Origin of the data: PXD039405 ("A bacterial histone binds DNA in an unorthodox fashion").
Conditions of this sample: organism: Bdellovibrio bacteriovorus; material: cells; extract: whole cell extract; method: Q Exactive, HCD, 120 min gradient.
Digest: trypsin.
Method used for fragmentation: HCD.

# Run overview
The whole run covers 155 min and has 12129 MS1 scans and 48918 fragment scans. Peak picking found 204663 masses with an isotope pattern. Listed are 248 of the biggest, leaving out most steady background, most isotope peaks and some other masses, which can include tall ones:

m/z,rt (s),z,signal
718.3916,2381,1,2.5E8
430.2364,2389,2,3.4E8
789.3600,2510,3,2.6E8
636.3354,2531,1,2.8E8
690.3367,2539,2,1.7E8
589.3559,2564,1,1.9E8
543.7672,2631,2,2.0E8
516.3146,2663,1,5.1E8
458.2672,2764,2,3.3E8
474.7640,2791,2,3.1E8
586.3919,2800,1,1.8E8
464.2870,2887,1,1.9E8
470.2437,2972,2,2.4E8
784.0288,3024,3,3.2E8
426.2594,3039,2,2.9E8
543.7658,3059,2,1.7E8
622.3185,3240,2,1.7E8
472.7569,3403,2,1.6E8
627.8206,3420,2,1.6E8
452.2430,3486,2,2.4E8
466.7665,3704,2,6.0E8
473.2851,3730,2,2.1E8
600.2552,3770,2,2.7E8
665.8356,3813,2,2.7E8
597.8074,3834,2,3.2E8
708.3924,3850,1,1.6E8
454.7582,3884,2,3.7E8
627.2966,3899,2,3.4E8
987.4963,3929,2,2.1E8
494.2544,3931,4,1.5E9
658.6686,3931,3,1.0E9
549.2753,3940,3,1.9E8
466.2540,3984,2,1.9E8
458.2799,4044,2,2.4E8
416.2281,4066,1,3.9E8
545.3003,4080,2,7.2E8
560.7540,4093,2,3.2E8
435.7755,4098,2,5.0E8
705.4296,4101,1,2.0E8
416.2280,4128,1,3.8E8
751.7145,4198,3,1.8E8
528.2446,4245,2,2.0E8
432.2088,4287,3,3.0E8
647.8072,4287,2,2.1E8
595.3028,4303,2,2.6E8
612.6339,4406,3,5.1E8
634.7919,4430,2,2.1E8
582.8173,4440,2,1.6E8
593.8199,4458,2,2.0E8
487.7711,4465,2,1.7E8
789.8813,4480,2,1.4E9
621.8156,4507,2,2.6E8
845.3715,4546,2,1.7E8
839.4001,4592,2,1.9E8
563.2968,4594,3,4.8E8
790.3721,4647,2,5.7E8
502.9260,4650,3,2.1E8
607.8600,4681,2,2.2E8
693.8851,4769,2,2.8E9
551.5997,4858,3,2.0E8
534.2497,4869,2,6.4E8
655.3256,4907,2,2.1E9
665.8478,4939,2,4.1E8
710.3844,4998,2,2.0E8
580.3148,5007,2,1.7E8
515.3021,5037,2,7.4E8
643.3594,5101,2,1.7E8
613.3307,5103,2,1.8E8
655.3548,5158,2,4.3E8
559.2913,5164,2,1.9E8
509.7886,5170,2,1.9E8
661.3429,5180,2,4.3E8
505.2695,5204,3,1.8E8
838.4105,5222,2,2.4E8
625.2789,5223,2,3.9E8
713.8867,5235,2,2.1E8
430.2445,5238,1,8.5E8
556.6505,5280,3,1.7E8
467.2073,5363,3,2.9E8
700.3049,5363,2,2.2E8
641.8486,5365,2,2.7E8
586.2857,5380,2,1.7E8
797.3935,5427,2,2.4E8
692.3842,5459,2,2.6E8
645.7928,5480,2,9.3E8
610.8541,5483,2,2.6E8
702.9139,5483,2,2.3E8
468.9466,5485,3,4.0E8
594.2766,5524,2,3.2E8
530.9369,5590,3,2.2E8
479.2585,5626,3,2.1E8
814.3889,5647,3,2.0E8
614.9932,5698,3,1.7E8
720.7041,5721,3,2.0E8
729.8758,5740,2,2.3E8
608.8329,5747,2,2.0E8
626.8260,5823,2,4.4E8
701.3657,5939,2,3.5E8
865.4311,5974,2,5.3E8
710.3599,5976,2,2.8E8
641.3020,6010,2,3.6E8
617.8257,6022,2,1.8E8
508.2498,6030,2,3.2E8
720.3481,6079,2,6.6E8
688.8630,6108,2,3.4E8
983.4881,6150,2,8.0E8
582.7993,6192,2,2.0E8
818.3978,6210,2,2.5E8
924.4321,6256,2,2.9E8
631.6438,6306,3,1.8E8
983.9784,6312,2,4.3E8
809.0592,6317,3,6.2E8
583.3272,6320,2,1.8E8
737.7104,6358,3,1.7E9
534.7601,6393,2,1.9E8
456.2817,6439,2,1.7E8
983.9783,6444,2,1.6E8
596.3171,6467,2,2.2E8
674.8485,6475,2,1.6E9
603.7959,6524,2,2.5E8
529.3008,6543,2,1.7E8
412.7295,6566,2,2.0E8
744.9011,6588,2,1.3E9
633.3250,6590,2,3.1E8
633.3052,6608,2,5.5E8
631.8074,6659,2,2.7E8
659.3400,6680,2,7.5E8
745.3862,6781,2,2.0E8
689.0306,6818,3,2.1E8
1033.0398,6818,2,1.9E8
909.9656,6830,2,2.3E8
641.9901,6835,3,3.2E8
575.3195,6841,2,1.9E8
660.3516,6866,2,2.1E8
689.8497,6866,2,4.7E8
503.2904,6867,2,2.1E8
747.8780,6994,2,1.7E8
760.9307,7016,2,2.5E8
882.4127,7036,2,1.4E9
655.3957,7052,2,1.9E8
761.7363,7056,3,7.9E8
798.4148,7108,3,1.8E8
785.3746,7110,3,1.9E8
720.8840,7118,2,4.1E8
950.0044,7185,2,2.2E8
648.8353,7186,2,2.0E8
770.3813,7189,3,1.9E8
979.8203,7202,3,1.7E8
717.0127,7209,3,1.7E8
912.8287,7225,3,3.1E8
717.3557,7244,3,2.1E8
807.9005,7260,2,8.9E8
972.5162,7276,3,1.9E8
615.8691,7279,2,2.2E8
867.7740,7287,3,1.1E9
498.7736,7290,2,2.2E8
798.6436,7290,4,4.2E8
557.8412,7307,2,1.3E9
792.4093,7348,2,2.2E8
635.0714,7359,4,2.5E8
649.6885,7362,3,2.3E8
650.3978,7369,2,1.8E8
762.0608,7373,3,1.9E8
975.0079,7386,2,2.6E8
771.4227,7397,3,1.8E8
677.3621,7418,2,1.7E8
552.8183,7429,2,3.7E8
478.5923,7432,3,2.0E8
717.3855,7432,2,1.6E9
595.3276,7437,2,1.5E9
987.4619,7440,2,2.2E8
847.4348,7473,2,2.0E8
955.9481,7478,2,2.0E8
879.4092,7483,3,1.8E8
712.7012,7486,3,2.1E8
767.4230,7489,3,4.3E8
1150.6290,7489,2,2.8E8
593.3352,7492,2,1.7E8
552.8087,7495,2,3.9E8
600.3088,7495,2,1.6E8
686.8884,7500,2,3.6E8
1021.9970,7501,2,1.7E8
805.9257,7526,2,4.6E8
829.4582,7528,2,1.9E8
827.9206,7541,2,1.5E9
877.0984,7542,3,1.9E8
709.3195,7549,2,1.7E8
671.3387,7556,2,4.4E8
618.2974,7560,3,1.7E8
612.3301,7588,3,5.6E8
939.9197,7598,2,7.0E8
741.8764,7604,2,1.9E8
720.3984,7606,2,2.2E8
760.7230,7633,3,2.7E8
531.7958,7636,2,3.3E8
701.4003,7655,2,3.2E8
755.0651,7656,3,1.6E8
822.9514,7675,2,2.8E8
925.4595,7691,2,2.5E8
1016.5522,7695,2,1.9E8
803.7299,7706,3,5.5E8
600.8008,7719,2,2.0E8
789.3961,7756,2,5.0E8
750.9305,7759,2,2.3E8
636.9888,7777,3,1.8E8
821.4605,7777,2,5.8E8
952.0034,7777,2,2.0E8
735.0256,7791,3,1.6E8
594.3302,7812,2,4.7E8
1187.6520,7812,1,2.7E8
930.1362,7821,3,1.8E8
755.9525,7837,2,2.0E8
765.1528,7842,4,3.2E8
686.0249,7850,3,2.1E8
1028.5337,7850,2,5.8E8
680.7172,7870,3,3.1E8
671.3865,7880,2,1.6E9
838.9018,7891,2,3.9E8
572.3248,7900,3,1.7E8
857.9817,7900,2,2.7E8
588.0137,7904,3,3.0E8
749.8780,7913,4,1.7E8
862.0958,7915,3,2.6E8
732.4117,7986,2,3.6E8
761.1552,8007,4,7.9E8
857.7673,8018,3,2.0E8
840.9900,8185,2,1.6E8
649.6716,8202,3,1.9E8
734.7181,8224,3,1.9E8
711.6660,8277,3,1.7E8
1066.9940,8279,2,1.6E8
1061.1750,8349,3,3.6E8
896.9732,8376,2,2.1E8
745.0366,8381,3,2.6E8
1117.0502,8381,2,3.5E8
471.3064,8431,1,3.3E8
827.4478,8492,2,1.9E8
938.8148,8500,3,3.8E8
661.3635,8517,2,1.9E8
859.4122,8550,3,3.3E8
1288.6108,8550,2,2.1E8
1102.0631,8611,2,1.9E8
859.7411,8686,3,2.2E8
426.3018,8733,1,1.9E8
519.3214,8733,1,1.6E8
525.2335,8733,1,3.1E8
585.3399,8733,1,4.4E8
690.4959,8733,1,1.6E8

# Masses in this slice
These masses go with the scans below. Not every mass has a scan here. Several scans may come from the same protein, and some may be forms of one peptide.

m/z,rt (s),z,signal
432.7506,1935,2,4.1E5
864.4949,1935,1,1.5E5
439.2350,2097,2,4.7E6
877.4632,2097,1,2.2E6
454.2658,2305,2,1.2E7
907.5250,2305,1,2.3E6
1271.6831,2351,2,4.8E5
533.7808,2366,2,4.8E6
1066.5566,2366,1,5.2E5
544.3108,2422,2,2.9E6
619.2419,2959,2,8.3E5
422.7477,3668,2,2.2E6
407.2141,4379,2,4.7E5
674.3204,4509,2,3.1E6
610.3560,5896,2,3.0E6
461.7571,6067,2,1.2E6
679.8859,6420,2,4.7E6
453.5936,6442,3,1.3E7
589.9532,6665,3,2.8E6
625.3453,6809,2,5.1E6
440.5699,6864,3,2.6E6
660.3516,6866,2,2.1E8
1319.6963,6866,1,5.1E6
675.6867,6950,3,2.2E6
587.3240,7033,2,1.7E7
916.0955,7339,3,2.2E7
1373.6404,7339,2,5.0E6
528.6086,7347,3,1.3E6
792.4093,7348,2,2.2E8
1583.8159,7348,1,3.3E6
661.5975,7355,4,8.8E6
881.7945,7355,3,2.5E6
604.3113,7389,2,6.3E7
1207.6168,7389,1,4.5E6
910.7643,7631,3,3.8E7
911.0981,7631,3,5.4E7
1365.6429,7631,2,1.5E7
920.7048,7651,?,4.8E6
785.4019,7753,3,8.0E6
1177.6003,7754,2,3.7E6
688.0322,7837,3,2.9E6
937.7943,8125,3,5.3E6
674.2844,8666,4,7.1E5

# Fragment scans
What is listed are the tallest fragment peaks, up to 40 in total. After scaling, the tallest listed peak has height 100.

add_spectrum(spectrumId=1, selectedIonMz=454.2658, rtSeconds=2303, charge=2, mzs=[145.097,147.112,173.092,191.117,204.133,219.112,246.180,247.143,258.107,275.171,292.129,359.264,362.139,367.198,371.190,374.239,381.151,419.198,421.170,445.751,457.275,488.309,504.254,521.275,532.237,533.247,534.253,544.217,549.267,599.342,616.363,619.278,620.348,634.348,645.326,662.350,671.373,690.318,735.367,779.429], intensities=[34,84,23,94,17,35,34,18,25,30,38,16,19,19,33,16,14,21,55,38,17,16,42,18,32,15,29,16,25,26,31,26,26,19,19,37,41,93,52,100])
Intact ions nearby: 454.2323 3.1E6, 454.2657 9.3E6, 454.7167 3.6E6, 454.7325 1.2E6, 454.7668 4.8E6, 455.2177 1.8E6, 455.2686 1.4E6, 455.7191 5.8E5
Best candidate: KYQEIVK
ID confidence: confident, 99%
From: Putative actin-binding protein (Bd0697, Q6MPZ1)
Annotated peaks: 147.112 (y1+); 246.180 (y2+); 359.264 (y3+); 488.309 (y4+); 616.363 (y5+); 779.429 (y6+); 549.267 (b4+); 662.350 (b5+); 599.342 (y5-NH3+); 532.237 (b4-NH3+); 645.326 (b5-NH3+); 445.751 (precursor-NH3++); 371.190 (internal QEI); 421.170 (internal YQE); 534.253 (internal YQEI)
Likely interfering peptide: ATDVM[+15.9949]VAGK (2+, m/z 454.23): 173.092 (b2+); 204.133 (y2+); 275.171 (y3+); 374.239 (y4+); 521.275 (y5+); 735.367 (y7+)

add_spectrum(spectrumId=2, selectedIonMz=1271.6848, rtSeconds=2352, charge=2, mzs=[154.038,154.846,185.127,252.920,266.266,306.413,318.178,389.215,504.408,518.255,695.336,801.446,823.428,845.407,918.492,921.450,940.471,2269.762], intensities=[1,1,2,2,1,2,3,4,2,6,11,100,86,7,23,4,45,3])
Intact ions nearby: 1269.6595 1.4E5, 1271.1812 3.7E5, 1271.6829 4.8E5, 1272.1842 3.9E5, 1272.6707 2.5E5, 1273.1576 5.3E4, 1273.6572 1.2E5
Best candidate: not identified

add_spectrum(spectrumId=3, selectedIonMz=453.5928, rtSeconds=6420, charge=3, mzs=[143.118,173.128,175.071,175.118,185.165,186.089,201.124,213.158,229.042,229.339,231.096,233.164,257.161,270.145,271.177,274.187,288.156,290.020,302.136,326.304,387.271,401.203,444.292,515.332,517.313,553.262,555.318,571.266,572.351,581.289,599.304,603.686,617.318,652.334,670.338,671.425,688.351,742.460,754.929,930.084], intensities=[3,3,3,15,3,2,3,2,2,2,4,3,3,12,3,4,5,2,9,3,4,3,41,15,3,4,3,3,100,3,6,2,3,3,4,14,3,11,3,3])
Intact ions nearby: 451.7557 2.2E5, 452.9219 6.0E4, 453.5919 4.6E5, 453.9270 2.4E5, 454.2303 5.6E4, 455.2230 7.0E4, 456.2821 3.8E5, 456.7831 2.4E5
Best candidate: SSLVTEAVGAGLVR
ID confidence: confident, 99%
From: Capsular polysaccharide synthesis enzyme Cap5F (capF, Q6MME1)
Annotated peaks: 175.118 (y1+); 274.187 (y2+); 387.271 (y3+); 444.292 (y4+); 515.332 (y5+); 572.351 (y6+); 671.425 (y7+); 742.460 (y8+); 175.071 (b2+); 288.156 (b3+); 617.318 (b6+); 688.351 (b7+); 257.161 (y2-NH3+); 555.318 (y6-NH3+); 270.145 (b3-H2O+); 599.304 (b6-H2O+); 670.338 (b7-H2O+); 173.128 (internal SL-CO); 185.165 (internal LV-CO); 186.089 (internal GAG); 201.124 (internal SL); 213.158 (internal LV); 231.096 (internal TE); 302.136 (internal TEA); 401.203 (internal VTEA)

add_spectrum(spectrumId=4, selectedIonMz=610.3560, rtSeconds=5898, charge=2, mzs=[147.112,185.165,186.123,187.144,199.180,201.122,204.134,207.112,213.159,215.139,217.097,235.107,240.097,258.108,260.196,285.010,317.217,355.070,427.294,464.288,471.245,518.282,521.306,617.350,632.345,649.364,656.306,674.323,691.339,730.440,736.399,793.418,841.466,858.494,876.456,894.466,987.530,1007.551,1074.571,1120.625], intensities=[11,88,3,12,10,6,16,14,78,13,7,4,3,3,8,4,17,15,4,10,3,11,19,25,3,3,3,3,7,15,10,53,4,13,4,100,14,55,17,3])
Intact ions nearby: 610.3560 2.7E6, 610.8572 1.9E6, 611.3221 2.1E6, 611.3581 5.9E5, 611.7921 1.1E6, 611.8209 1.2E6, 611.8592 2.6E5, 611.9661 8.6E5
Best candidate: VLITGSQGFLGK
ID confidence: confident, 99%
From: Capsular polysaccharide synthesis enzyme Cap5F (capF, Q6MME1)
Annotated peaks: 147.112 (y1+); 204.134 (y2+); 317.217 (y3+); 464.288 (y4+); 521.306 (y5+); 649.364 (y6+); 736.399 (y7+); 793.418 (y8+); 894.466 (y9+); 1007.551 (y10+); 1120.625 (y11+); 213.159 (b2+); 427.294 (b4+); 186.123 (y2-H2O+); 632.345 (y6-NH3+); 876.456 (y9-H2O+); 185.165 (a2+); 187.144 (internal IT-CO); 215.139 (internal IT)
Likely interfering peptide: FSEQIVEELK (2+, m/z 611.32): 235.107 (b2+); 260.196 (y2+); 518.282 (y4+); 617.350 (y5+); 858.494 (y7+); 987.530 (y8+); 1074.571 (y9+)

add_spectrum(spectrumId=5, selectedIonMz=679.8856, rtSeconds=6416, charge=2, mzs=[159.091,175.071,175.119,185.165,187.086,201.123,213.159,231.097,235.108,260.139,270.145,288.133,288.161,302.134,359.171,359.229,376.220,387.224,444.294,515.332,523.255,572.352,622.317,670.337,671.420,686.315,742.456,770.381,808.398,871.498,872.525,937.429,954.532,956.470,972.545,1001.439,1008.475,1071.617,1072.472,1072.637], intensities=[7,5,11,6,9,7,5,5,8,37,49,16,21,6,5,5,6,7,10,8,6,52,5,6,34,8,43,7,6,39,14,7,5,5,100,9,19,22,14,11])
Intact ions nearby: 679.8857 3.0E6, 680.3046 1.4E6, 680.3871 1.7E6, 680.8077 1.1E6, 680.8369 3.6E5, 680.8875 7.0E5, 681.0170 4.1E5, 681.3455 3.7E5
Same neutral mass as scan 3, in a different charge state and at about the same time. The peaks in common include scan 3's b2+, y1+, y4+, y5+, y6+, y7+ and y8+.
Best candidate: SSLVTEAVGAGLVR
ID confidence: confident, 99%
From: Capsular polysaccharide synthesis enzyme Cap5F (capF, Q6MME1)
Annotated peaks: 175.119 (y1+); 444.294 (y4+); 515.332 (y5+); 572.352 (y6+); 671.420 (y7+); 742.456 (y8+); 871.498 (y9+); 972.545 (y10+); 1071.617 (y11+); 175.071 (b2+); 387.224 (b4+); 954.532 (y10-H2O+); 270.145 (b3-H2O+); 670.337 (b7-H2O+); 359.229 (a4+); 185.165 (internal LV-CO); 201.123 (internal SL); 213.159 (internal LV); 231.097 (internal TE); 302.134 (internal TEA)
Likely interfering peptide: TWAEWYM[+15.9949]AASK (2+, m/z 680.30): 288.133 (b2+); 359.171 (b3+); 376.220 (y4+); 523.255 (y5+); 686.315 (y6+); 1001.439 (y8+); 1072.472 (y9+)

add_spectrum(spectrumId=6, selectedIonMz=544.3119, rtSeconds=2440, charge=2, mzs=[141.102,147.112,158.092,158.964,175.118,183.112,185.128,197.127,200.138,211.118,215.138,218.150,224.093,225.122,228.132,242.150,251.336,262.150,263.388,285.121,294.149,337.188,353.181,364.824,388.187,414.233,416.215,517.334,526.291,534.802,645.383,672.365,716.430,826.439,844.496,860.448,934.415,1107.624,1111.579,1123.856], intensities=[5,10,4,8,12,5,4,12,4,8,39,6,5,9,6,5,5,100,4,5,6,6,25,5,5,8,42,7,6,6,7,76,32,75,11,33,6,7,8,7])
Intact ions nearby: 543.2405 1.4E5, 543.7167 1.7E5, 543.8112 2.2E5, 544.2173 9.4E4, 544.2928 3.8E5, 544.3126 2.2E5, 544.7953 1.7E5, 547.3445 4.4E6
Best candidate: unknown

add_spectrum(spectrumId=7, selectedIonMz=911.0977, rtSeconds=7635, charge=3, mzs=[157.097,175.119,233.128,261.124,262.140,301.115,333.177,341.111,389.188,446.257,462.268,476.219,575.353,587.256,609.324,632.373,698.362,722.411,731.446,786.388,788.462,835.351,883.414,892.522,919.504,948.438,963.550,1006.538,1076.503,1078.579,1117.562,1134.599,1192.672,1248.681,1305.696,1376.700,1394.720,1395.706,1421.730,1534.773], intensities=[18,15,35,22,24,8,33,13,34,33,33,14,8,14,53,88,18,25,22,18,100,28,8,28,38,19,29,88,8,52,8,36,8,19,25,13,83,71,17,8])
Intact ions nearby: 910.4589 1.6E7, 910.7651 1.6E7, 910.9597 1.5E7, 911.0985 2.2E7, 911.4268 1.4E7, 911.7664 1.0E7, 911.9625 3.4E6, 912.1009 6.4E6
Best candidate: YEEQGDLIQMEPYQSMGVGISVTR picked at isotope +1
ID confidence: confident, 99%
From: Uncharacterized protein (Bd2005, Q6MLK3)
Annotated peaks: 175.119 (y1+); 462.268 (y4+); 575.353 (y5+); 632.373 (y6+); 731.446 (y7+); 788.462 (y8+); 919.504 (y9+); 1006.538 (y10+); 1134.599 (y11+); 1394.720 (y13+); 835.351 (b7+); 948.438 (b8+); 1076.503 (b9+); 1117.562 (y11-NH3+); 1376.700 (y13-H2O+); 883.414 (y16-NH3++); 157.097 (internal GV); 233.128 (internal PY-CO); 261.124 (internal PY); 301.115 (internal QGD); 476.219 (internal PYQS)

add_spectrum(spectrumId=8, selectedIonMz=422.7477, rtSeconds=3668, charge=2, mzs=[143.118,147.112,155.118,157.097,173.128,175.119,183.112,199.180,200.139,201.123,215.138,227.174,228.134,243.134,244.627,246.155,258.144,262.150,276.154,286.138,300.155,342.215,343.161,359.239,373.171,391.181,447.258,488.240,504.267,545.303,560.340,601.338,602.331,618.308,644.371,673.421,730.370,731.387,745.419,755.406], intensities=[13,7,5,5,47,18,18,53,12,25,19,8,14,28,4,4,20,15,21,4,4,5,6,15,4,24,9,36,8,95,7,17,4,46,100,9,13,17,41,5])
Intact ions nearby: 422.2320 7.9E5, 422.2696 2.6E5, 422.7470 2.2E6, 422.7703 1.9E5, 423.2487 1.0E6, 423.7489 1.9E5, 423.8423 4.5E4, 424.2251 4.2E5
Best candidate: VTVGELAR
ID confidence: confident, 99%
From: Capsular polysaccharide synthesis enzyme Cap5F (capF, Q6MME1)
Annotated peaks: 175.119 (y1+); 246.155 (y2+); 359.239 (y3+); 545.303 (y5+); 644.371 (y6+); 745.419 (y7+); 201.123 (b2+); 342.215 (y3-NH3+); 183.112 (b2-H2O+); 173.128 (a2+); 157.097 (internal VG); 215.138 (internal EL-CO); 243.134 (internal EL); 258.144 (internal TVG); 286.138 (internal VGE); 300.155 (internal GEL)

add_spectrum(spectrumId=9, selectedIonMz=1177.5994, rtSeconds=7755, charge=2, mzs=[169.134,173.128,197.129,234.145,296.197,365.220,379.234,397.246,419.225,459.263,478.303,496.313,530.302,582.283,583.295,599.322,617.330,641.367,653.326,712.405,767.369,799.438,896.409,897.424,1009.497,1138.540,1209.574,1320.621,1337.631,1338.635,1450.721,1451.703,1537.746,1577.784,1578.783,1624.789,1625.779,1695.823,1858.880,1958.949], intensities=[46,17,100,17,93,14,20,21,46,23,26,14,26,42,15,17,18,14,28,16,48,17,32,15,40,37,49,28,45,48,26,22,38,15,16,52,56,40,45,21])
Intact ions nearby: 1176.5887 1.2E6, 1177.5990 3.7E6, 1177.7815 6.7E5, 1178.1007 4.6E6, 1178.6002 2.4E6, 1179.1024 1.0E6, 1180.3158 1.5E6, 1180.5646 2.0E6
Best candidate: SIPVVYASSIQAELENAYGQSK
ID confidence: confident, 99%
From: Capsular polysaccharide synthesis enzyme Cap5F (capF, Q6MME1)
Annotated peaks: 234.145 (y2+); 419.225 (y4+); 582.283 (y5+); 653.326 (y6+); 767.369 (y7+); 896.409 (y8+); 1009.497 (y9+); 1138.540 (y10+); 1209.574 (y11+); 1337.631 (y12+); 1450.721 (y13+); 1537.746 (y14+); 1624.789 (y15+); 1695.823 (y16+); 1858.880 (y17+); 397.246 (b4+); 496.313 (b5+); 1320.621 (y12-NH3+); 379.234 (b4-H2O+); 478.303 (b5-H2O+); 641.367 (b6-H2O+); 712.405 (b7-H2O+); 799.438 (b8-H2O+); 173.128 (a2+); 169.134 (internal PV-CO); 197.129 (internal PV); 296.197 (internal PVV); 459.263 (internal PVVY); 617.330 (internal PVVYAS); 1338.635 (y12+ M+1); 1625.779 (y15+ M+1)

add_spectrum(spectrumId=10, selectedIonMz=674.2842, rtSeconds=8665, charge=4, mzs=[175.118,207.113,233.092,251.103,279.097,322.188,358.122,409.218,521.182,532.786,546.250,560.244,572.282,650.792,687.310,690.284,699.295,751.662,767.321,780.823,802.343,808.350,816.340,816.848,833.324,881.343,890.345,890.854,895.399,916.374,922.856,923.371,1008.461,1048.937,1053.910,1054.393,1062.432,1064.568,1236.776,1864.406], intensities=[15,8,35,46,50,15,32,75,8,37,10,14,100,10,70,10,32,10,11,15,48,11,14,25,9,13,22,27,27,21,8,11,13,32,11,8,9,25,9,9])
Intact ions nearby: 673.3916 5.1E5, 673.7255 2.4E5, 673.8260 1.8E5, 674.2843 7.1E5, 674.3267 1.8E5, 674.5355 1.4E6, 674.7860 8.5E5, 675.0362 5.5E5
Best candidate: YDYGVGLFPFAEYAFNDDYSFR with a calcium ion in place of two protons (+37.947 Da); the site is not settled
ID confidence: tentative, 40%
From: Uncharacterized protein (Bd2005, Q6MLK3), if the peptide is right
Annotated peaks: 175.118 (y1+); 322.188 (y2+); 409.218 (y3+); 572.282 (y4+); 687.310 (y5+); 802.343 (y6+); 916.374 (y7+); 890.345 (y14++); 1048.937 (y17++); 279.097 (b2+); 881.343 (y14-H2O++); 251.103 (a2+)

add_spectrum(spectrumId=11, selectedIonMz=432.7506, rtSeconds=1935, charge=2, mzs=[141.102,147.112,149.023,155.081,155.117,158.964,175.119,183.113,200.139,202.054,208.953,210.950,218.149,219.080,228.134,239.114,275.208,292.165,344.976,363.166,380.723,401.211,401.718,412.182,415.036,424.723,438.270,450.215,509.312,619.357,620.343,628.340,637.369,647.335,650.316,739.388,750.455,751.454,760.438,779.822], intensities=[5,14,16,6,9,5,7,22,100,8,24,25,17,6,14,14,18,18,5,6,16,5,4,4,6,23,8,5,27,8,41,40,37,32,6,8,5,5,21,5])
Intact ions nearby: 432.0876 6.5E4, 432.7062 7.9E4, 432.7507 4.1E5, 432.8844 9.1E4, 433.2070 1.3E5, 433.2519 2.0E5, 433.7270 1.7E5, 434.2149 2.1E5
Best candidate: NIQAYKK
ID confidence: confident, 99%
From: Putative actin-binding protein (Bd0697, Q6MPZ1)
Annotated peaks: 147.112 (y1+); 275.208 (y2+); 438.270 (y3+); 509.312 (y4+); 637.369 (y5+); 750.455 (y6+); 228.134 (b2+); 620.343 (y5-NH3+); 200.139 (a2+); 292.165 (internal YK); 363.166 (internal QAY)

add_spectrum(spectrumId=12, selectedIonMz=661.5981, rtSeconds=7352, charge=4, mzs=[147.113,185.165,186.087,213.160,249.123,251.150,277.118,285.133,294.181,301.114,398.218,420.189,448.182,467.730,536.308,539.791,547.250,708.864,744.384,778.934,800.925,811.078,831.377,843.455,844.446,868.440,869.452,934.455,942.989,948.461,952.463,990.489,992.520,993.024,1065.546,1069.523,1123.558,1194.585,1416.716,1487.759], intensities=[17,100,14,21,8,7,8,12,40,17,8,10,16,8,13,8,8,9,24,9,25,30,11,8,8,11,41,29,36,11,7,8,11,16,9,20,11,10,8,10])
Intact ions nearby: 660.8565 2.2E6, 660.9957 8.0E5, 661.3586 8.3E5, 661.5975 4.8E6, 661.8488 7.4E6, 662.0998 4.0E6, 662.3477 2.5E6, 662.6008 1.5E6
Best candidate: LVGGADFVFHLAGVNRPQNDLEFK
ID confidence: confident, 99%
From: Capsular polysaccharide synthesis enzyme Cap5F (capF, Q6MME1)
Annotated peaks: 147.113 (y1+); 294.181 (y2+); 536.308 (y4+); 990.489 (y8+); 1416.716 (y12+); 708.864 (y12++); 1487.759 (y13+); 744.384 (y13++); 800.925 (y14++); 869.452 (y15++); 942.989 (y16++); 992.520 (y17++); 811.078 (y22+++); 213.160 (b2+); 185.165 (a2+); 186.087 (internal GGA); 249.123 (internal EF-CO); 251.150 (internal HL); 277.118 (internal EF); 285.133 (internal FH); 301.114 (internal GGAD); 398.218 (internal FHL); 993.024 (y17++ M+1)

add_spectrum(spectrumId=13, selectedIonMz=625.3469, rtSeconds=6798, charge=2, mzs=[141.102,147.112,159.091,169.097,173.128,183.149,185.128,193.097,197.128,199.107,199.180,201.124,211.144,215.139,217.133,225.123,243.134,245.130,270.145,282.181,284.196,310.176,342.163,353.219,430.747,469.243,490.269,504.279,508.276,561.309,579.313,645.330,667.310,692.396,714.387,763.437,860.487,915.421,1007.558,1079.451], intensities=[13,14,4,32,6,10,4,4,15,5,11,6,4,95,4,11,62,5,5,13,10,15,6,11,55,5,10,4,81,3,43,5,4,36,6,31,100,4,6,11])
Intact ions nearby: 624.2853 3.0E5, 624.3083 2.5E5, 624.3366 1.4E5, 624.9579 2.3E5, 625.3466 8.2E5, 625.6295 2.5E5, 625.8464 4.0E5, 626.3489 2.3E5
Best candidate: ELFPAIAPTYK
ID confidence: confident, 99%
From: Capsular polysaccharide synthesis enzyme Cap5F (capF, Q6MME1)
Annotated peaks: 147.112 (y1+); 310.176 (y2+); 508.276 (y4+); 579.313 (y5+); 692.396 (y6+); 763.437 (y7+); 860.487 (y8+); 430.747 (y8++); 1007.558 (y9+); 504.279 (y9++); 243.134 (b2+); 490.269 (y4-H2O+); 561.309 (y5-H2O+); 225.123 (b2-H2O+); 469.243 (b4-H2O+); 215.139 (a2+); 141.102 (internal PA-CO); 169.097 (internal PA); 185.128 (internal AI); 199.107 (internal PT); 217.133 (internal FP-CO); 245.130 (internal FP); 270.145 (internal APT); 282.181 (internal PAI); 353.219 (internal PAIA)

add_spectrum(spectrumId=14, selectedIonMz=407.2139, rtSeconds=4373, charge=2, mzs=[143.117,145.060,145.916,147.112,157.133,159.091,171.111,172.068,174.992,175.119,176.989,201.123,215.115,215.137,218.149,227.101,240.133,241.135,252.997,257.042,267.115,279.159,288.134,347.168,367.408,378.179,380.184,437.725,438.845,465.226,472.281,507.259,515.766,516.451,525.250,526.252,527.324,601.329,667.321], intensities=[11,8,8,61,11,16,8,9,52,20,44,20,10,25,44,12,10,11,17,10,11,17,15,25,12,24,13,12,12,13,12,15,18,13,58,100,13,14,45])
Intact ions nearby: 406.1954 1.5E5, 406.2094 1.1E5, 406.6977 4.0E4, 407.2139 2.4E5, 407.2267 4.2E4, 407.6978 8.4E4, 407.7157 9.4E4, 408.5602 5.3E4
Best candidate: none found

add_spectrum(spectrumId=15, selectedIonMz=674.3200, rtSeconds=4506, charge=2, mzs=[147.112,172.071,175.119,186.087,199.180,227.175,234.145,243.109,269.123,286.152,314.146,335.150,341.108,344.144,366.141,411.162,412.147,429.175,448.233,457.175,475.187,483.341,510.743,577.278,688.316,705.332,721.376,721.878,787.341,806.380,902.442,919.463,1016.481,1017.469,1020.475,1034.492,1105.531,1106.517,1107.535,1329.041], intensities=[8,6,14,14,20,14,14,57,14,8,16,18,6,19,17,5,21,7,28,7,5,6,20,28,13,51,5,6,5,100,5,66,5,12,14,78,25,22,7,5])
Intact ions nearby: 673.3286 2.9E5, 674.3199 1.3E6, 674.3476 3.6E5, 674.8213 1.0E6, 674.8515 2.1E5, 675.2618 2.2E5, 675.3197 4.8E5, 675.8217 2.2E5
Best candidate: AGNADLTQELC[+57.0215]R
ID confidence: confident, 99%
From: Capsular polysaccharide synthesis enzyme Cap5F (capF, Q6MME1)
Annotated peaks: 175.119 (y1+); 335.150 (y2+); 448.233 (y3+); 577.278 (y4+); 705.332 (y5+); 806.380 (y6+); 919.463 (y7+); 1034.492 (y8+); 1105.531 (y9+); 243.109 (b3+); 314.146 (b4+); 429.175 (b5+); 902.442 (y7-NH3+); 1016.481 (y8-H2O+); 1017.469 (y8-NH3+); 411.162 (b5-H2O+); 412.147 (b5-NH3+); 286.152 (a4+); 172.071 (internal GN); 186.087 (internal NA)

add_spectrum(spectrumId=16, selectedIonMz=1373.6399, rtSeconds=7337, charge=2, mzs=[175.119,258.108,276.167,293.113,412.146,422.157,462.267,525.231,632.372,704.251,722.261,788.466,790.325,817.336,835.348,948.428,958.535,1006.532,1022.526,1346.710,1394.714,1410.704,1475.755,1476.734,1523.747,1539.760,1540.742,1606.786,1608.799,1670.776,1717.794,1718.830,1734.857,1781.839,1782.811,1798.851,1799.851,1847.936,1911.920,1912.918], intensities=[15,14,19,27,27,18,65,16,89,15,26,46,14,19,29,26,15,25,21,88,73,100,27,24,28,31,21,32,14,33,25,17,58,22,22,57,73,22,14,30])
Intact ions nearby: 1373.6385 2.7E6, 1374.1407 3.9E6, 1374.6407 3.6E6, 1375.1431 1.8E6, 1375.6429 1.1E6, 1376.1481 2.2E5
Best candidate: YEEQGDLIQMEPYQSM[+15.9949]GVGISVTR
ID confidence: tentative, 60%
Runners-up: YEEQGDLIQM[+15.9949]EPYQSMGVGISVTR (tentative, 40%)
From: Uncharacterized protein (Bd2005, Q6MLK3)
Annotated peaks under the best match: 175.119 (y1+); 276.167 (y2+); 462.267 (y4+); 632.372 (y6+); 788.466 (y8+); 1022.526 (y10+); 1410.704 (y13+); 1539.760 (y14+); 1670.776 (y15+); 1798.851 (y16+); 1911.920 (y17+); 293.113 (b2+); 422.157 (b3+); 722.261 (b6+); 835.348 (b7+); 948.428 (b8+); 958.535 (y10-CH4SO+); 1346.710 (y13-CH4SO+); 1475.755 (y14-CH4SO+); 1606.786 (y15-CH4SO+); 1734.857 (y16-CH4SO+); 1781.839 (y16-NH3+); 1847.936 (y17-CH4SO+); 704.251 (b6-H2O+); 817.336 (b7-H2O+); 258.108 (internal EQ); 1799.851 (y16+ M+1); 1912.918 (y17+ M+1)

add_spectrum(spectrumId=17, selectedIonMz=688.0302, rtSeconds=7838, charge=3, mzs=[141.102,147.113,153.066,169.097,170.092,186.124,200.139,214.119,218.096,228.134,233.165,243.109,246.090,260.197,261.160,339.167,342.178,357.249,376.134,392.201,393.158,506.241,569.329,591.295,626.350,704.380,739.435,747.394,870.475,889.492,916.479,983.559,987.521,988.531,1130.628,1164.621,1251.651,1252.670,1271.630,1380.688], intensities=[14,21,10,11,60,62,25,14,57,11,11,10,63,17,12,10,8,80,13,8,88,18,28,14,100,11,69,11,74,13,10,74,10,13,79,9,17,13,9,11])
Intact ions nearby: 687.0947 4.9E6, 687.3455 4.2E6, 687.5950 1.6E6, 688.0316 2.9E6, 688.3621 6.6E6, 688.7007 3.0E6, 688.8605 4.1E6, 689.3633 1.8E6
Best candidate: NVQNLLESFQK[+57.0215]LSDEIK
ID confidence: fairly confident, 90%
From: Putative actin-binding protein (Bd0697, Q6MPZ1)
Annotated peaks: 147.113 (y1+); 260.197 (y2+); 591.295 (y5+); 704.380 (y6+); 889.492 (y7+); 1164.621 (y9+); 1251.651 (y10+); 1380.688 (y11+); 747.394 (y12++); 214.119 (b2+); 342.178 (b3+); 916.479 (y15-NH3++); 186.124 (a2+)

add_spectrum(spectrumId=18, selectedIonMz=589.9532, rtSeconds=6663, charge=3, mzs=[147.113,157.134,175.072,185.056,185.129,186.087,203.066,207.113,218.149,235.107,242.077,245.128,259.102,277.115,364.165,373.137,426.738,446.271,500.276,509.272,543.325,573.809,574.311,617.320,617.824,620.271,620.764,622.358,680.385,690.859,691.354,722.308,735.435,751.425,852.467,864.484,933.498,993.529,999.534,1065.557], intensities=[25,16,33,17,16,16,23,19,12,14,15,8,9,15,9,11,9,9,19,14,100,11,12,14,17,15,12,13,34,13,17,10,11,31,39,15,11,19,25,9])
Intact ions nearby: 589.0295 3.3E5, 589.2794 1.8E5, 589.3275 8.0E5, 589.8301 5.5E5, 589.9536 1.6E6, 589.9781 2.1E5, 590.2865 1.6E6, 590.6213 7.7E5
Best candidate: DSGQFSFFTAHPGITR
ID confidence: confident, 99%
From: Capsular polysaccharide synthesis enzyme Cap5F (capF, Q6MME1)
Annotated peaks: 446.271 (y4+); 543.325 (y5+); 680.385 (y6+); 751.425 (y7+); 852.467 (y8+); 426.738 (y8++); 999.534 (y9+); 500.276 (y9++); 573.809 (y10++); 617.320 (y11++); 690.859 (y12++); 203.066 (b2+); 185.056 (b2-H2O+); 242.077 (b3-H2O+); 175.072 (a2+); 186.087 (internal GQ); 207.113 (internal FS-CO); 235.107 (internal FS); 574.311 (y10++ M+1); 617.824 (y11++ M+1); 691.354 (y12++ M+1)

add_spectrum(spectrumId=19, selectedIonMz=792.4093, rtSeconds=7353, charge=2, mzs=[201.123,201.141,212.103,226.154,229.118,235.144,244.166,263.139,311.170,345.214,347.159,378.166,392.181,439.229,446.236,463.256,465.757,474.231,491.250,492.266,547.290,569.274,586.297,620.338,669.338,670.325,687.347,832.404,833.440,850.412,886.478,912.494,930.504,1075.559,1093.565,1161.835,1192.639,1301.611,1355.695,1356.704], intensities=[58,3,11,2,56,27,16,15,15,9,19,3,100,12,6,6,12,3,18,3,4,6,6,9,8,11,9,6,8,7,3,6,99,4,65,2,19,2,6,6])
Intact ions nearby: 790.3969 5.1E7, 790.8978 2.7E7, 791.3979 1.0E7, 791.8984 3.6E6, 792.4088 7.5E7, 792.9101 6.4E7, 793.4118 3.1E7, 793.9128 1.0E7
Best candidate: DIYVYPNVQFTPK
ID confidence: confident, 99%
From: Uncharacterized protein (Bd2005, Q6MLK3)
Annotated peaks: 244.166 (y2+); 345.214 (y3+); 620.338 (y5+); 833.440 (y7+); 930.504 (y8+); 465.757 (y8++); 1093.565 (y9+); 547.290 (y9++); 1192.639 (y10+); 1355.695 (y11+); 229.118 (b2+); 392.181 (b3+); 491.250 (b4+); 226.154 (y2-H2O+); 912.494 (y8-H2O+); 1075.559 (y9-H2O+); 669.338 (y11-H2O++); 201.123 (a2+); 463.256 (a4+); 212.103 (internal PN); 235.144 (internal YV-CO); 263.139 (internal YV); 311.170 (internal PNV); 439.229 (internal PNVQ); 474.231 (internal VYPN); 586.297 (internal PNVQF); 687.347 (internal PNVQFT); 1356.704 (y11+ M+1)

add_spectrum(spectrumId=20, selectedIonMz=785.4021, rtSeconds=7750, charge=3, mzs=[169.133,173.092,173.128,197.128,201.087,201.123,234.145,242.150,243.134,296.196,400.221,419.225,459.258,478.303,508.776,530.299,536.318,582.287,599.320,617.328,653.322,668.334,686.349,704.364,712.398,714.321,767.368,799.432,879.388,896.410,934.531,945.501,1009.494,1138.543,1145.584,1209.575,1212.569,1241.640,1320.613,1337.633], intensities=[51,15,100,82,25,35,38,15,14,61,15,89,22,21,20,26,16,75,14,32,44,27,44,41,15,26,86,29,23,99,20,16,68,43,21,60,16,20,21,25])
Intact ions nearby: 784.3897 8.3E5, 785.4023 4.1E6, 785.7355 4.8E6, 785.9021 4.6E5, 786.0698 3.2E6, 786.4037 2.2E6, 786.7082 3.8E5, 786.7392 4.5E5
The same neutral mass as scan 9, at another charge and at about the same time. Recurring here: that scan's y5+, y6+, y7+, y8+, y9+, y10+, y11+ and y12+.
Best candidate: SIPVVYASSIQAELENAYGQSK
ID confidence: confident, 99%
From: Capsular polysaccharide synthesis enzyme Cap5F (capF, Q6MME1)
Annotated peaks: 234.145 (y2+); 419.225 (y4+); 582.287 (y5+); 653.322 (y6+); 767.368 (y7+); 896.410 (y8+); 1009.494 (y9+); 1138.543 (y10+); 1209.575 (y11+); 1337.633 (y12+); 686.349 (y19+++); 201.123 (b2+); 173.092 (y3-NH3++); 879.388 (y8-NH3+); 1320.613 (y12-NH3+); 478.303 (b5-H2O+); 712.398 (b7-H2O+); 799.432 (b8-H2O+); 173.128 (a2+); 169.133 (internal PV-CO); 197.128 (internal PV); 201.087 (internal AE); 242.150 (internal IQ); 243.134 (internal EL); 296.196 (internal PVV); 400.221 (internal SIQA); 459.258 (internal PVVY); 530.299 (internal PVVYA); 617.328 (internal PVVYAS)

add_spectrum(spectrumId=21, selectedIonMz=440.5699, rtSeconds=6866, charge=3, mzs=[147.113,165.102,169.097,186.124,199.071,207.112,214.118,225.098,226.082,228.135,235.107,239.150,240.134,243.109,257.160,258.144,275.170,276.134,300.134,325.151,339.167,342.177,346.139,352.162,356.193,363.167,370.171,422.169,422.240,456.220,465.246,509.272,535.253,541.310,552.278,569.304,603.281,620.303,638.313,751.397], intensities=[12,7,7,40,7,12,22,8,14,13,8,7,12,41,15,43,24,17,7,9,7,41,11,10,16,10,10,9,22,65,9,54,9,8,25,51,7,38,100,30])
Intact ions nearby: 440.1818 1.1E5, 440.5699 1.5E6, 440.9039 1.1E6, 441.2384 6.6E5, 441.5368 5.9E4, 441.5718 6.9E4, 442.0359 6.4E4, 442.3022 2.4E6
Relative to scan 17, this peptide measures about 742.38 Da lighter. Recurring here: that scan's b2+, b3+ and y1+. Shifted by that mass: scan 17's y9+ to 422.240 (y3+ here), y10+ to 509.272 (y4+ here), y11+ to 638.313 (y5+ here).
Best candidate: NVQNLLESFQK
ID confidence: confident, 99%
From: Putative actin-binding protein (Bd0697, Q6MPZ1)
Annotated peaks: 147.113 (y1+); 275.170 (y2+); 422.240 (y3+); 509.272 (y4+); 638.313 (y5+); 751.397 (y6+); 214.118 (b2+); 342.177 (b3+); 456.220 (b4+); 569.304 (b5+); 257.160 (y2-H2O+); 258.144 (y2-NH3+); 620.303 (y5-H2O+); 325.151 (b3-NH3+); 552.278 (b5-NH3+); 186.124 (a2+); 541.310 (a5+); 207.112 (internal SF-CO); 228.135 (internal VQ); 235.107 (internal SF); 243.109 (internal QN); 276.134 (internal FQ); 356.193 (internal QNL); 363.167 (internal SFQ)

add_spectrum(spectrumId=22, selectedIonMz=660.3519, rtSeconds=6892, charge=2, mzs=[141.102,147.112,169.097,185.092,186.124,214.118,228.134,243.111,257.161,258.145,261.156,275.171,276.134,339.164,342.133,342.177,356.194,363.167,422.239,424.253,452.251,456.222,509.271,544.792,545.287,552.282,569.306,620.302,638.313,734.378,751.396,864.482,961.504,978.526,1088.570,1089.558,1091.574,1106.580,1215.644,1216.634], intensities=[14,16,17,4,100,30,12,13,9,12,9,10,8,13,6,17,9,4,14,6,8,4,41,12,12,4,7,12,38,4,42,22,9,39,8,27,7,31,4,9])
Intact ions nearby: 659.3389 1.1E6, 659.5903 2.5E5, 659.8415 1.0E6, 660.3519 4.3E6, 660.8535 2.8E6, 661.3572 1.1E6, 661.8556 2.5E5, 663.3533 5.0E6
The same neutral mass as scan 21, in a different charge state and at about the same time. Shared peaks include that scan's b4+, b5+, y1+, y2+, y3+, y4+, y5+ and y6+.
Best candidate: NVQNLLESFQK
ID confidence: confident, 99%
From: Putative actin-binding protein (Bd0697, Q6MPZ1)
Annotated peaks: 147.112 (y1+); 275.171 (y2+); 422.239 (y3+); 509.271 (y4+); 638.313 (y5+); 751.396 (y6+); 864.482 (y7+); 978.526 (y8+); 1106.580 (y9+); 214.118 (b2+); 342.177 (b3+); 456.222 (b4+); 569.306 (b5+); 257.161 (y2-H2O+); 258.145 (y2-NH3+); 620.302 (y5-H2O+); 961.504 (y8-NH3+); 1088.570 (y9-H2O+); 1089.558 (y9-NH3+); 544.792 (y9-H2O++); 545.287 (y9-NH3++); 552.282 (b5-NH3+); 186.124 (a2+); 228.134 (internal VQ); 276.134 (internal FQ); 356.194 (internal QNL); 363.167 (internal SFQ)

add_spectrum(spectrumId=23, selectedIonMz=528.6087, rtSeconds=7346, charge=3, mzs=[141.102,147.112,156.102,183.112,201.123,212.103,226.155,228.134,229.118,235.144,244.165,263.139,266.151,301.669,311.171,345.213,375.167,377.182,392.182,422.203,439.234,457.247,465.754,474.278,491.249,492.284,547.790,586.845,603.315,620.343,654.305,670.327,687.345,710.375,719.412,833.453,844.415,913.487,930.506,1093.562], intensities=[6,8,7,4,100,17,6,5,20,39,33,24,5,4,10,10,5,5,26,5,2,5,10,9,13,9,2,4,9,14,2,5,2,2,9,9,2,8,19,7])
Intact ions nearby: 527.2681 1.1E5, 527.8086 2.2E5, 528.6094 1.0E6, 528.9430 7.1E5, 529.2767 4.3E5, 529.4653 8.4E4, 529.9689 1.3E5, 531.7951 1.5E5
Same neutral mass as scan 19, in a different charge state and at about the same time. Shared peaks include that scan's b4+, y2+, y3+, y5+, y7+, y8+, y8++ and y9+.
Best candidate: DIYVYPNVQFTPK
ID confidence: confident, 99%
From: Uncharacterized protein (Bd2005, Q6MLK3)
Annotated peaks: 147.112 (y1+); 244.165 (y2+); 345.213 (y3+); 492.284 (y4+); 620.343 (y5+); 719.412 (y6+); 833.453 (y7+); 930.506 (y8+); 465.754 (y8++); 1093.562 (y9+); 229.118 (b2+); 392.182 (b3+); 491.249 (b4+); 654.305 (b5+); 226.155 (y2-H2O+); 474.278 (y4-H2O+); 603.315 (y5-NH3+); 301.669 (y5-H2O++); 913.487 (y8-NH3+); 457.247 (y8-NH3++); 201.123 (a2+); 212.103 (internal PN); 228.134 (internal VQ); 235.144 (internal YV-CO); 263.139 (internal YV); 311.171 (internal PNV); 375.167 (internal YPN); 377.182 (internal QFT); 687.345 (internal PNVQFT)

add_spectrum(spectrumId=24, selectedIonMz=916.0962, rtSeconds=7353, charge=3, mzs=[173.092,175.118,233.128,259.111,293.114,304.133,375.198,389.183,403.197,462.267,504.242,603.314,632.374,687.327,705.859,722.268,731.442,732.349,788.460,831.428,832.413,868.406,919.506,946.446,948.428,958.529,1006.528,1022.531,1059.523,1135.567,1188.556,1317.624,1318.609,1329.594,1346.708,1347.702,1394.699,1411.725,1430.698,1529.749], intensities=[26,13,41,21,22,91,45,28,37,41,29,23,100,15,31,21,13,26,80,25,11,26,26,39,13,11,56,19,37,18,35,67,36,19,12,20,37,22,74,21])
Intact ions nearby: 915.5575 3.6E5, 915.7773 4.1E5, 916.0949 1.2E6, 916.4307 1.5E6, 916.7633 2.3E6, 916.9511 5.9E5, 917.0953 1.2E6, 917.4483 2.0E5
Best candidate: YEEQGDLIQM[+15.9949]EPYQSMGVGISVTR
ID confidence: fairly confident, 90%
From: Uncharacterized protein (Bd2005, Q6MLK3)
Annotated peaks: 175.118 (y1+); 462.267 (y4+); 632.374 (y6+); 731.442 (y7+); 788.460 (y8+); 919.506 (y9+); 1006.528 (y10+); 1394.699 (y13+); 293.114 (b2+); 722.268 (b6+); 948.428 (b8+); 389.183 (internal IQM[+15.9949])
Likely interfering peptide: TAMVIEELDVEVENNK (2+, m/z 916.95): 173.092 (b2+); 304.133 (b3+); 375.198 (y3+); 504.242 (y4+); 603.314 (y5+); 732.349 (y6+); 946.446 (y8+); 1317.624 (y11+); 1430.698 (y12+)

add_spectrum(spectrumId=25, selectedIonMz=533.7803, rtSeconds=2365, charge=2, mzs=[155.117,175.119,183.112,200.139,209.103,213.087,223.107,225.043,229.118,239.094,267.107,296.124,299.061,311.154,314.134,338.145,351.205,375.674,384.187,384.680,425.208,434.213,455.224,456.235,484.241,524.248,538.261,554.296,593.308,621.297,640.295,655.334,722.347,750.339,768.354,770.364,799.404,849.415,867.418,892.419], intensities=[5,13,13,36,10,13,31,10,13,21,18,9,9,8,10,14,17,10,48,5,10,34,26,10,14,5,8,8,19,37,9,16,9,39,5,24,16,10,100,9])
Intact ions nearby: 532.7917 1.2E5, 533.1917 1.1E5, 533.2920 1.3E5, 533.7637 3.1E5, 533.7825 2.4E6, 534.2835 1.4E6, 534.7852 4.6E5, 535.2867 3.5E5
Best candidate: AKPDTVAHEV
ID confidence: confident, 99%
From: Capsular polysaccharide synthesis enzyme Cap5F (capF, Q6MME1)
Annotated peaks: 384.187 (y3+); 455.224 (y4+); 554.296 (y5+); 655.334 (y6+); 770.364 (y7+); 867.418 (y8+); 434.213 (y8++); 200.139 (b2+); 229.118 (y2-H2O+); 849.415 (y8-H2O+); 425.208 (y8-H2O++); 183.112 (b2-NH3+); 209.103 (internal AH); 213.087 (internal PD); 267.107 (internal HE); 296.124 (internal PDT-H2O); 314.134 (internal PDT); 338.145 (internal AHE); 484.241 (internal PDTVA); 621.297 (internal PDTVAH)

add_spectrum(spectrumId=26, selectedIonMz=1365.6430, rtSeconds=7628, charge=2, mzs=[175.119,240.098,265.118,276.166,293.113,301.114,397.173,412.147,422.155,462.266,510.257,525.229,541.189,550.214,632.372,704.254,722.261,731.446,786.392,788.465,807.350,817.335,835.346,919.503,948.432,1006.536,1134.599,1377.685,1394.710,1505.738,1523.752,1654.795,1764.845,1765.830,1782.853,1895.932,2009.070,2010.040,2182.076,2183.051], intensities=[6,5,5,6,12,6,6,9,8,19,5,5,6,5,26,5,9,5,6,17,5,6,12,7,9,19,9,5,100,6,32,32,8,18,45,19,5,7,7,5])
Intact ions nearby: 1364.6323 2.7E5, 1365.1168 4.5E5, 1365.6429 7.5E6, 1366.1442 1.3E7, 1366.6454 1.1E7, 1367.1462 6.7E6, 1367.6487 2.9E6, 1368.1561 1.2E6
Against scan 24, the neutral mass is about 16.00 Da lighter. Recurring here: scan 24's y1+, y4+, y6+, y7+, y8+, y9+, y10+ and y13+.
Best candidate: YEEQGDLIQMEPYQSMGVGISVTR
ID confidence: confident, 99%
From: Uncharacterized protein (Bd2005, Q6MLK3)
Annotated peaks: 175.119 (y1+); 276.166 (y2+); 462.266 (y4+); 632.372 (y6+); 731.446 (y7+); 788.465 (y8+); 919.503 (y9+); 1006.536 (y10+); 1134.599 (y11+); 1394.710 (y13+); 1523.752 (y14+); 1654.795 (y15+); 1782.853 (y16+); 1895.932 (y17+); 293.113 (b2+); 422.155 (b3+); 550.214 (b4+); 722.261 (b6+); 835.346 (b7+); 948.432 (b8+); 1377.685 (y13-NH3+); 1505.738 (y14-H2O+); 1764.845 (y16-H2O+); 1765.830 (y16-NH3+); 704.254 (b6-H2O+); 817.335 (b7-H2O+); 265.118 (a2+); 807.350 (a7+); 301.114 (internal QGD)

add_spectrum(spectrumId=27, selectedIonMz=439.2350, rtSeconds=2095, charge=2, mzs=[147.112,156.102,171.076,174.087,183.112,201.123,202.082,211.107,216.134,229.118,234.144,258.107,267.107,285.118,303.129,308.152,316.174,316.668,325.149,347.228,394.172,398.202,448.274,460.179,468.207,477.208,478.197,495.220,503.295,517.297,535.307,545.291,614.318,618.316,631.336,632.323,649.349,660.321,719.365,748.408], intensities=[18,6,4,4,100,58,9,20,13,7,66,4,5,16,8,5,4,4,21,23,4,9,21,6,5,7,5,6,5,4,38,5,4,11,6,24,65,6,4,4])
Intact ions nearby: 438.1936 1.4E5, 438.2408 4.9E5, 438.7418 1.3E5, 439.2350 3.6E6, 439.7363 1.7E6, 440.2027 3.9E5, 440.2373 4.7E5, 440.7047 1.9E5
Best candidate: EVNSTISK
ID confidence: confident, 99%
From: Putative actin-binding protein (Bd0697, Q6MPZ1)
Annotated peaks: 147.112 (y1+); 234.144 (y2+); 347.228 (y3+); 448.274 (y4+); 535.307 (y5+); 649.349 (y6+); 229.118 (b2+); 216.134 (y2-H2O+); 517.297 (y5-H2O+); 631.336 (y6-H2O+); 632.323 (y6-NH3+); 316.174 (y6-H2O++); 316.668 (y6-NH3++); 211.107 (b2-H2O+); 325.149 (b3-H2O+); 201.123 (a2+); 174.087 (internal NS-CO); 202.082 (internal NS); 285.118 (internal NST-H2O); 303.129 (internal NST)

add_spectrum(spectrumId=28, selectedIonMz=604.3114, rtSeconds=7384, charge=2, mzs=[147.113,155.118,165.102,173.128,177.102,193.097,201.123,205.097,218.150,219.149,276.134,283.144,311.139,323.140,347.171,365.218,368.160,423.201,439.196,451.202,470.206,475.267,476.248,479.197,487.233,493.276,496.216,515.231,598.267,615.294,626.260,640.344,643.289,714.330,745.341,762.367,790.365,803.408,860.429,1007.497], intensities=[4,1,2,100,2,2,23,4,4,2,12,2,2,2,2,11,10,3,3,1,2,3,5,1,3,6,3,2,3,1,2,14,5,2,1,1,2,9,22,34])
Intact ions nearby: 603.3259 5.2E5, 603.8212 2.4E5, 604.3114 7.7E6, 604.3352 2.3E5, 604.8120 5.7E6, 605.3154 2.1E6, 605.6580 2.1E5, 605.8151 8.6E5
Best candidate: TVFGYFQFAK
ID confidence: confident, 99%
From: Uncharacterized protein (Bd2005, Q6MLK3)
Annotated peaks: 147.113 (y1+); 218.150 (y2+); 365.218 (y3+); 493.276 (y4+); 640.344 (y5+); 803.408 (y6+); 860.429 (y7+); 1007.497 (y8+); 201.123 (b2+); 475.267 (y4-H2O+); 476.248 (y4-NH3+); 173.128 (a2+); 177.102 (internal FG-CO); 205.097 (internal FG); 276.134 (internal FQ); 283.144 (internal YF-CO); 311.139 (internal YF); 347.171 (internal QFA); 368.160 (internal FGY); 423.201 (internal FQF); 439.196 (internal YFQ); 496.216 (internal GYFQ); 515.231 (internal FGYF)

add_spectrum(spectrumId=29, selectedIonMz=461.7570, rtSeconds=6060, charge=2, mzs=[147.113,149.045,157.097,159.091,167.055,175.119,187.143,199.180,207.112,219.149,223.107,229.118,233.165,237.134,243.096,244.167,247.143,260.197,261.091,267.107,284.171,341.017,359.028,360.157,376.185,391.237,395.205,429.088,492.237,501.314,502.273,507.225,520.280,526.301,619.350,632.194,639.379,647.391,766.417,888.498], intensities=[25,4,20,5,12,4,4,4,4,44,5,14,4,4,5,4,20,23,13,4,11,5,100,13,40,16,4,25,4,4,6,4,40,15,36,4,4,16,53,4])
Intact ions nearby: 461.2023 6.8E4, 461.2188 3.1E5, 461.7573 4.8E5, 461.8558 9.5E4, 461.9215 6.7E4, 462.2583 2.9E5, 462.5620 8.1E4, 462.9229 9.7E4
Best candidate: GVFVEMLK
ID confidence: confident, 99%
From: Capsular polysaccharide synthesis enzyme Cap5F (capF, Q6MME1)
Annotated peaks: 147.113 (y1+); 260.197 (y2+); 391.237 (y3+); 520.280 (y4+); 619.350 (y5+); 766.417 (y6+); 157.097 (b2+); 502.273 (y4-H2O+); 360.157 (internal VEM); 376.185 (internal FVE); 507.225 (internal FVEM)

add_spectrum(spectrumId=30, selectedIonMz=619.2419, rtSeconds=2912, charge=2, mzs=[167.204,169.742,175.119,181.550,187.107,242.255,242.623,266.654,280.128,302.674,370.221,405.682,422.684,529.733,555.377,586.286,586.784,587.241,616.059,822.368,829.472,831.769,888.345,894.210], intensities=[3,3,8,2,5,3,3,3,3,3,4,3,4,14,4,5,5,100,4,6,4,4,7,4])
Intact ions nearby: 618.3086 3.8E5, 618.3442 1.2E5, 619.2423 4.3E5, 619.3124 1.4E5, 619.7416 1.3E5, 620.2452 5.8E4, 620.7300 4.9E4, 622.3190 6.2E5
Best candidate: unidentified

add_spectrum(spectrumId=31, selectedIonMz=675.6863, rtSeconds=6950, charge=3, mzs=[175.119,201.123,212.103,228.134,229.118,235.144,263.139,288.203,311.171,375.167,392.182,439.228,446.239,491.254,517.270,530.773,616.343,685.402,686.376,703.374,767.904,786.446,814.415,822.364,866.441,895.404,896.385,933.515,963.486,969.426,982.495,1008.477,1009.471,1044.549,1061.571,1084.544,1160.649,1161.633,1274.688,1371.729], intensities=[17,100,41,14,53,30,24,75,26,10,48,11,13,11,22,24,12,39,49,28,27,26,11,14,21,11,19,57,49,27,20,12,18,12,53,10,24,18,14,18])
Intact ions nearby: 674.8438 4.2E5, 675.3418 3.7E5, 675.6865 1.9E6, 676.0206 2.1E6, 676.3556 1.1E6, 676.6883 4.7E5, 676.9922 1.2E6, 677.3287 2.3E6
Against scan 23, the neutral mass is about 441.23 Da heavier. Recurring here: scan 23's b2+, b3+ and b4+. Shifted by that mass: that scan's y2+ to 685.402 (y5+ here), y3+ to 786.446 (y6+ here), y4+ to 933.515 (y7+ here), y5+ to 1061.571 (y8+ here), y6+ to 1160.649 (y9+ here).
Best candidate: DIYVYPNVQFTPK[+57.0215]DIR
ID confidence: leaning, 70%
From: Uncharacterized protein (Bd2005, Q6MLK3), if the peptide is right
Annotated peaks: 175.119 (y1+); 288.203 (y2+); 685.402 (y5+); 786.446 (y6+); 933.515 (y7+); 1061.571 (y8+); 1160.649 (y9+); 1274.688 (y10+); 1371.729 (y11+); 686.376 (y11++); 767.904 (y12++); 229.118 (b2+); 392.182 (b3+); 491.254 (b4+); 1044.549 (y8-NH3+); 201.123 (a2+); 212.103 (internal PN); 228.134 (internal VQ); 235.144 (internal YV-CO); 263.139 (internal YV); 311.171 (internal PNV); 375.167 (internal YPN); 439.228 (internal PNVQ)

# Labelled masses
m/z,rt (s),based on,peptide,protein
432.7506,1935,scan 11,NIQAYKK,Putative actin-binding protein (Q6MPZ1)
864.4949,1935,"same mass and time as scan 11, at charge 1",NIQAYKK,Putative actin-binding protein (Q6MPZ1)
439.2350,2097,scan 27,EVNSTISK,Putative actin-binding protein (Q6MPZ1)
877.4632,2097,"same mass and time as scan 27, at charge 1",EVNSTISK,Putative actin-binding protein (Q6MPZ1)
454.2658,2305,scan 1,KYQEIVK,Putative actin-binding protein (Q6MPZ1)
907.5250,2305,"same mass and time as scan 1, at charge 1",KYQEIVK,Putative actin-binding protein (Q6MPZ1)
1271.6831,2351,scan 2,unlabelled,-
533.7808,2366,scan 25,AKPDTVAHEV,capF
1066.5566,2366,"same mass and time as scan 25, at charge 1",AKPDTVAHEV,capF
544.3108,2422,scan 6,unlabelled,-
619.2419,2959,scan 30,unlabelled,-
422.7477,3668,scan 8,VTVGELAR,capF
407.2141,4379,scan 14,unlabelled,-
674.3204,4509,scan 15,AGNADLTQELC[+57.0215]R,capF
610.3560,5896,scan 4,VLITGSQGFLGK,capF
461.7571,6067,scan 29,GVFVEMLK,capF
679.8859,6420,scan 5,SSLVTEAVGAGLVR,capF
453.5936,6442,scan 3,SSLVTEAVGAGLVR,capF
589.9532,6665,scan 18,DSGQFSFFTAHPGITR,capF
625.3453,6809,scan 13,ELFPAIAPTYK,capF
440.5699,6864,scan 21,NVQNLLESFQK,Putative actin-binding protein (Q6MPZ1)
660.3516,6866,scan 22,NVQNLLESFQK,Putative actin-binding protein (Q6MPZ1)
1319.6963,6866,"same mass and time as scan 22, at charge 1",NVQNLLESFQK,Putative actin-binding protein (Q6MPZ1)
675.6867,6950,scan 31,DIYVYPNVQFTPK[+57.0215]DIR (uncertain),"Uncharacterized protein (Q6MLK3), if the peptide is right"
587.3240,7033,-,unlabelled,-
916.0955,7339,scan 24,YEEQGDLIQM[+15.9949]EPYQSMGVGISVTR,Uncharacterized protein (Q6MLK3)
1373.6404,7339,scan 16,YEEQGDLIQMEPYQSM[+15.9949]GVGISVTR (site uncertain),Uncharacterized protein (Q6MLK3)
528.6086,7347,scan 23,DIYVYPNVQFTPK,Uncharacterized protein (Q6MLK3)
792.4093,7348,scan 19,DIYVYPNVQFTPK,Uncharacterized protein (Q6MLK3)
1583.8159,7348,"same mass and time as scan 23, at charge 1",DIYVYPNVQFTPK,Uncharacterized protein (Q6MLK3)
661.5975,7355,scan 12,LVGGADFVFHLAGVNRPQNDLEFK,capF
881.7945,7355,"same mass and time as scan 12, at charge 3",LVGGADFVFHLAGVNRPQNDLEFK,capF
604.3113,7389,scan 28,TVFGYFQFAK,Uncharacterized protein (Q6MLK3)
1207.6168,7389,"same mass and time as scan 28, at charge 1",TVFGYFQFAK,Uncharacterized protein (Q6MLK3)
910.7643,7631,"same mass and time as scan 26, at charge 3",YEEQGDLIQMEPYQSMGVGISVTR,Uncharacterized protein (Q6MLK3)
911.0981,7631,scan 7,YEEQGDLIQMEPYQSMGVGISVTR picked at isotope +1,Uncharacterized protein (Q6MLK3)
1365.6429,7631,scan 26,YEEQGDLIQMEPYQSMGVGISVTR,Uncharacterized protein (Q6MLK3)
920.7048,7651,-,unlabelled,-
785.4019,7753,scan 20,SIPVVYASSIQAELENAYGQSK,capF
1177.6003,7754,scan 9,SIPVVYASSIQAELENAYGQSK,capF
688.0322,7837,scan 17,NVQNLLESFQK[+57.0215]LSDEIK,Putative actin-binding protein (Q6MPZ1)
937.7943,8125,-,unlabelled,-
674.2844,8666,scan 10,"YDYGVGLFPFAEYAFNDDYSFR and a calcium ion in place of two protons (+37.947 Da), position not fixed by the fragments (only a guess)","Uncharacterized protein (Q6MLK3), if the peptide is right"

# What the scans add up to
- Scans 1, 11, 17, 21, 22 and 27: 5 peptides of Putative actin-binding protein (Bd0697, Q6MPZ1). These scans cover residues 31-47, 71-77, 89-96 and 107-113 of its 170 residues.
- Scans 3, 4, 5, 8, 9, 12, 13, 15, 18, 20, 25 and 29: 10 peptides of Capsular polysaccharide synthesis enzyme Cap5F (capF, Q6MME1). These scans cover residues 3-14, 43-78, 86-107, 189-207, 217-230, 257-264, 267-282 and 357-366 of its 366 residues.
- Scans 7, 16, 19, 23, 24, 26 and 28: 3 peptides of Uncharacterized protein (Bd2005, Q6MLK3). These scans cover residues 261-307 of its 325 residues. Scans 10 and 31 may belong here too.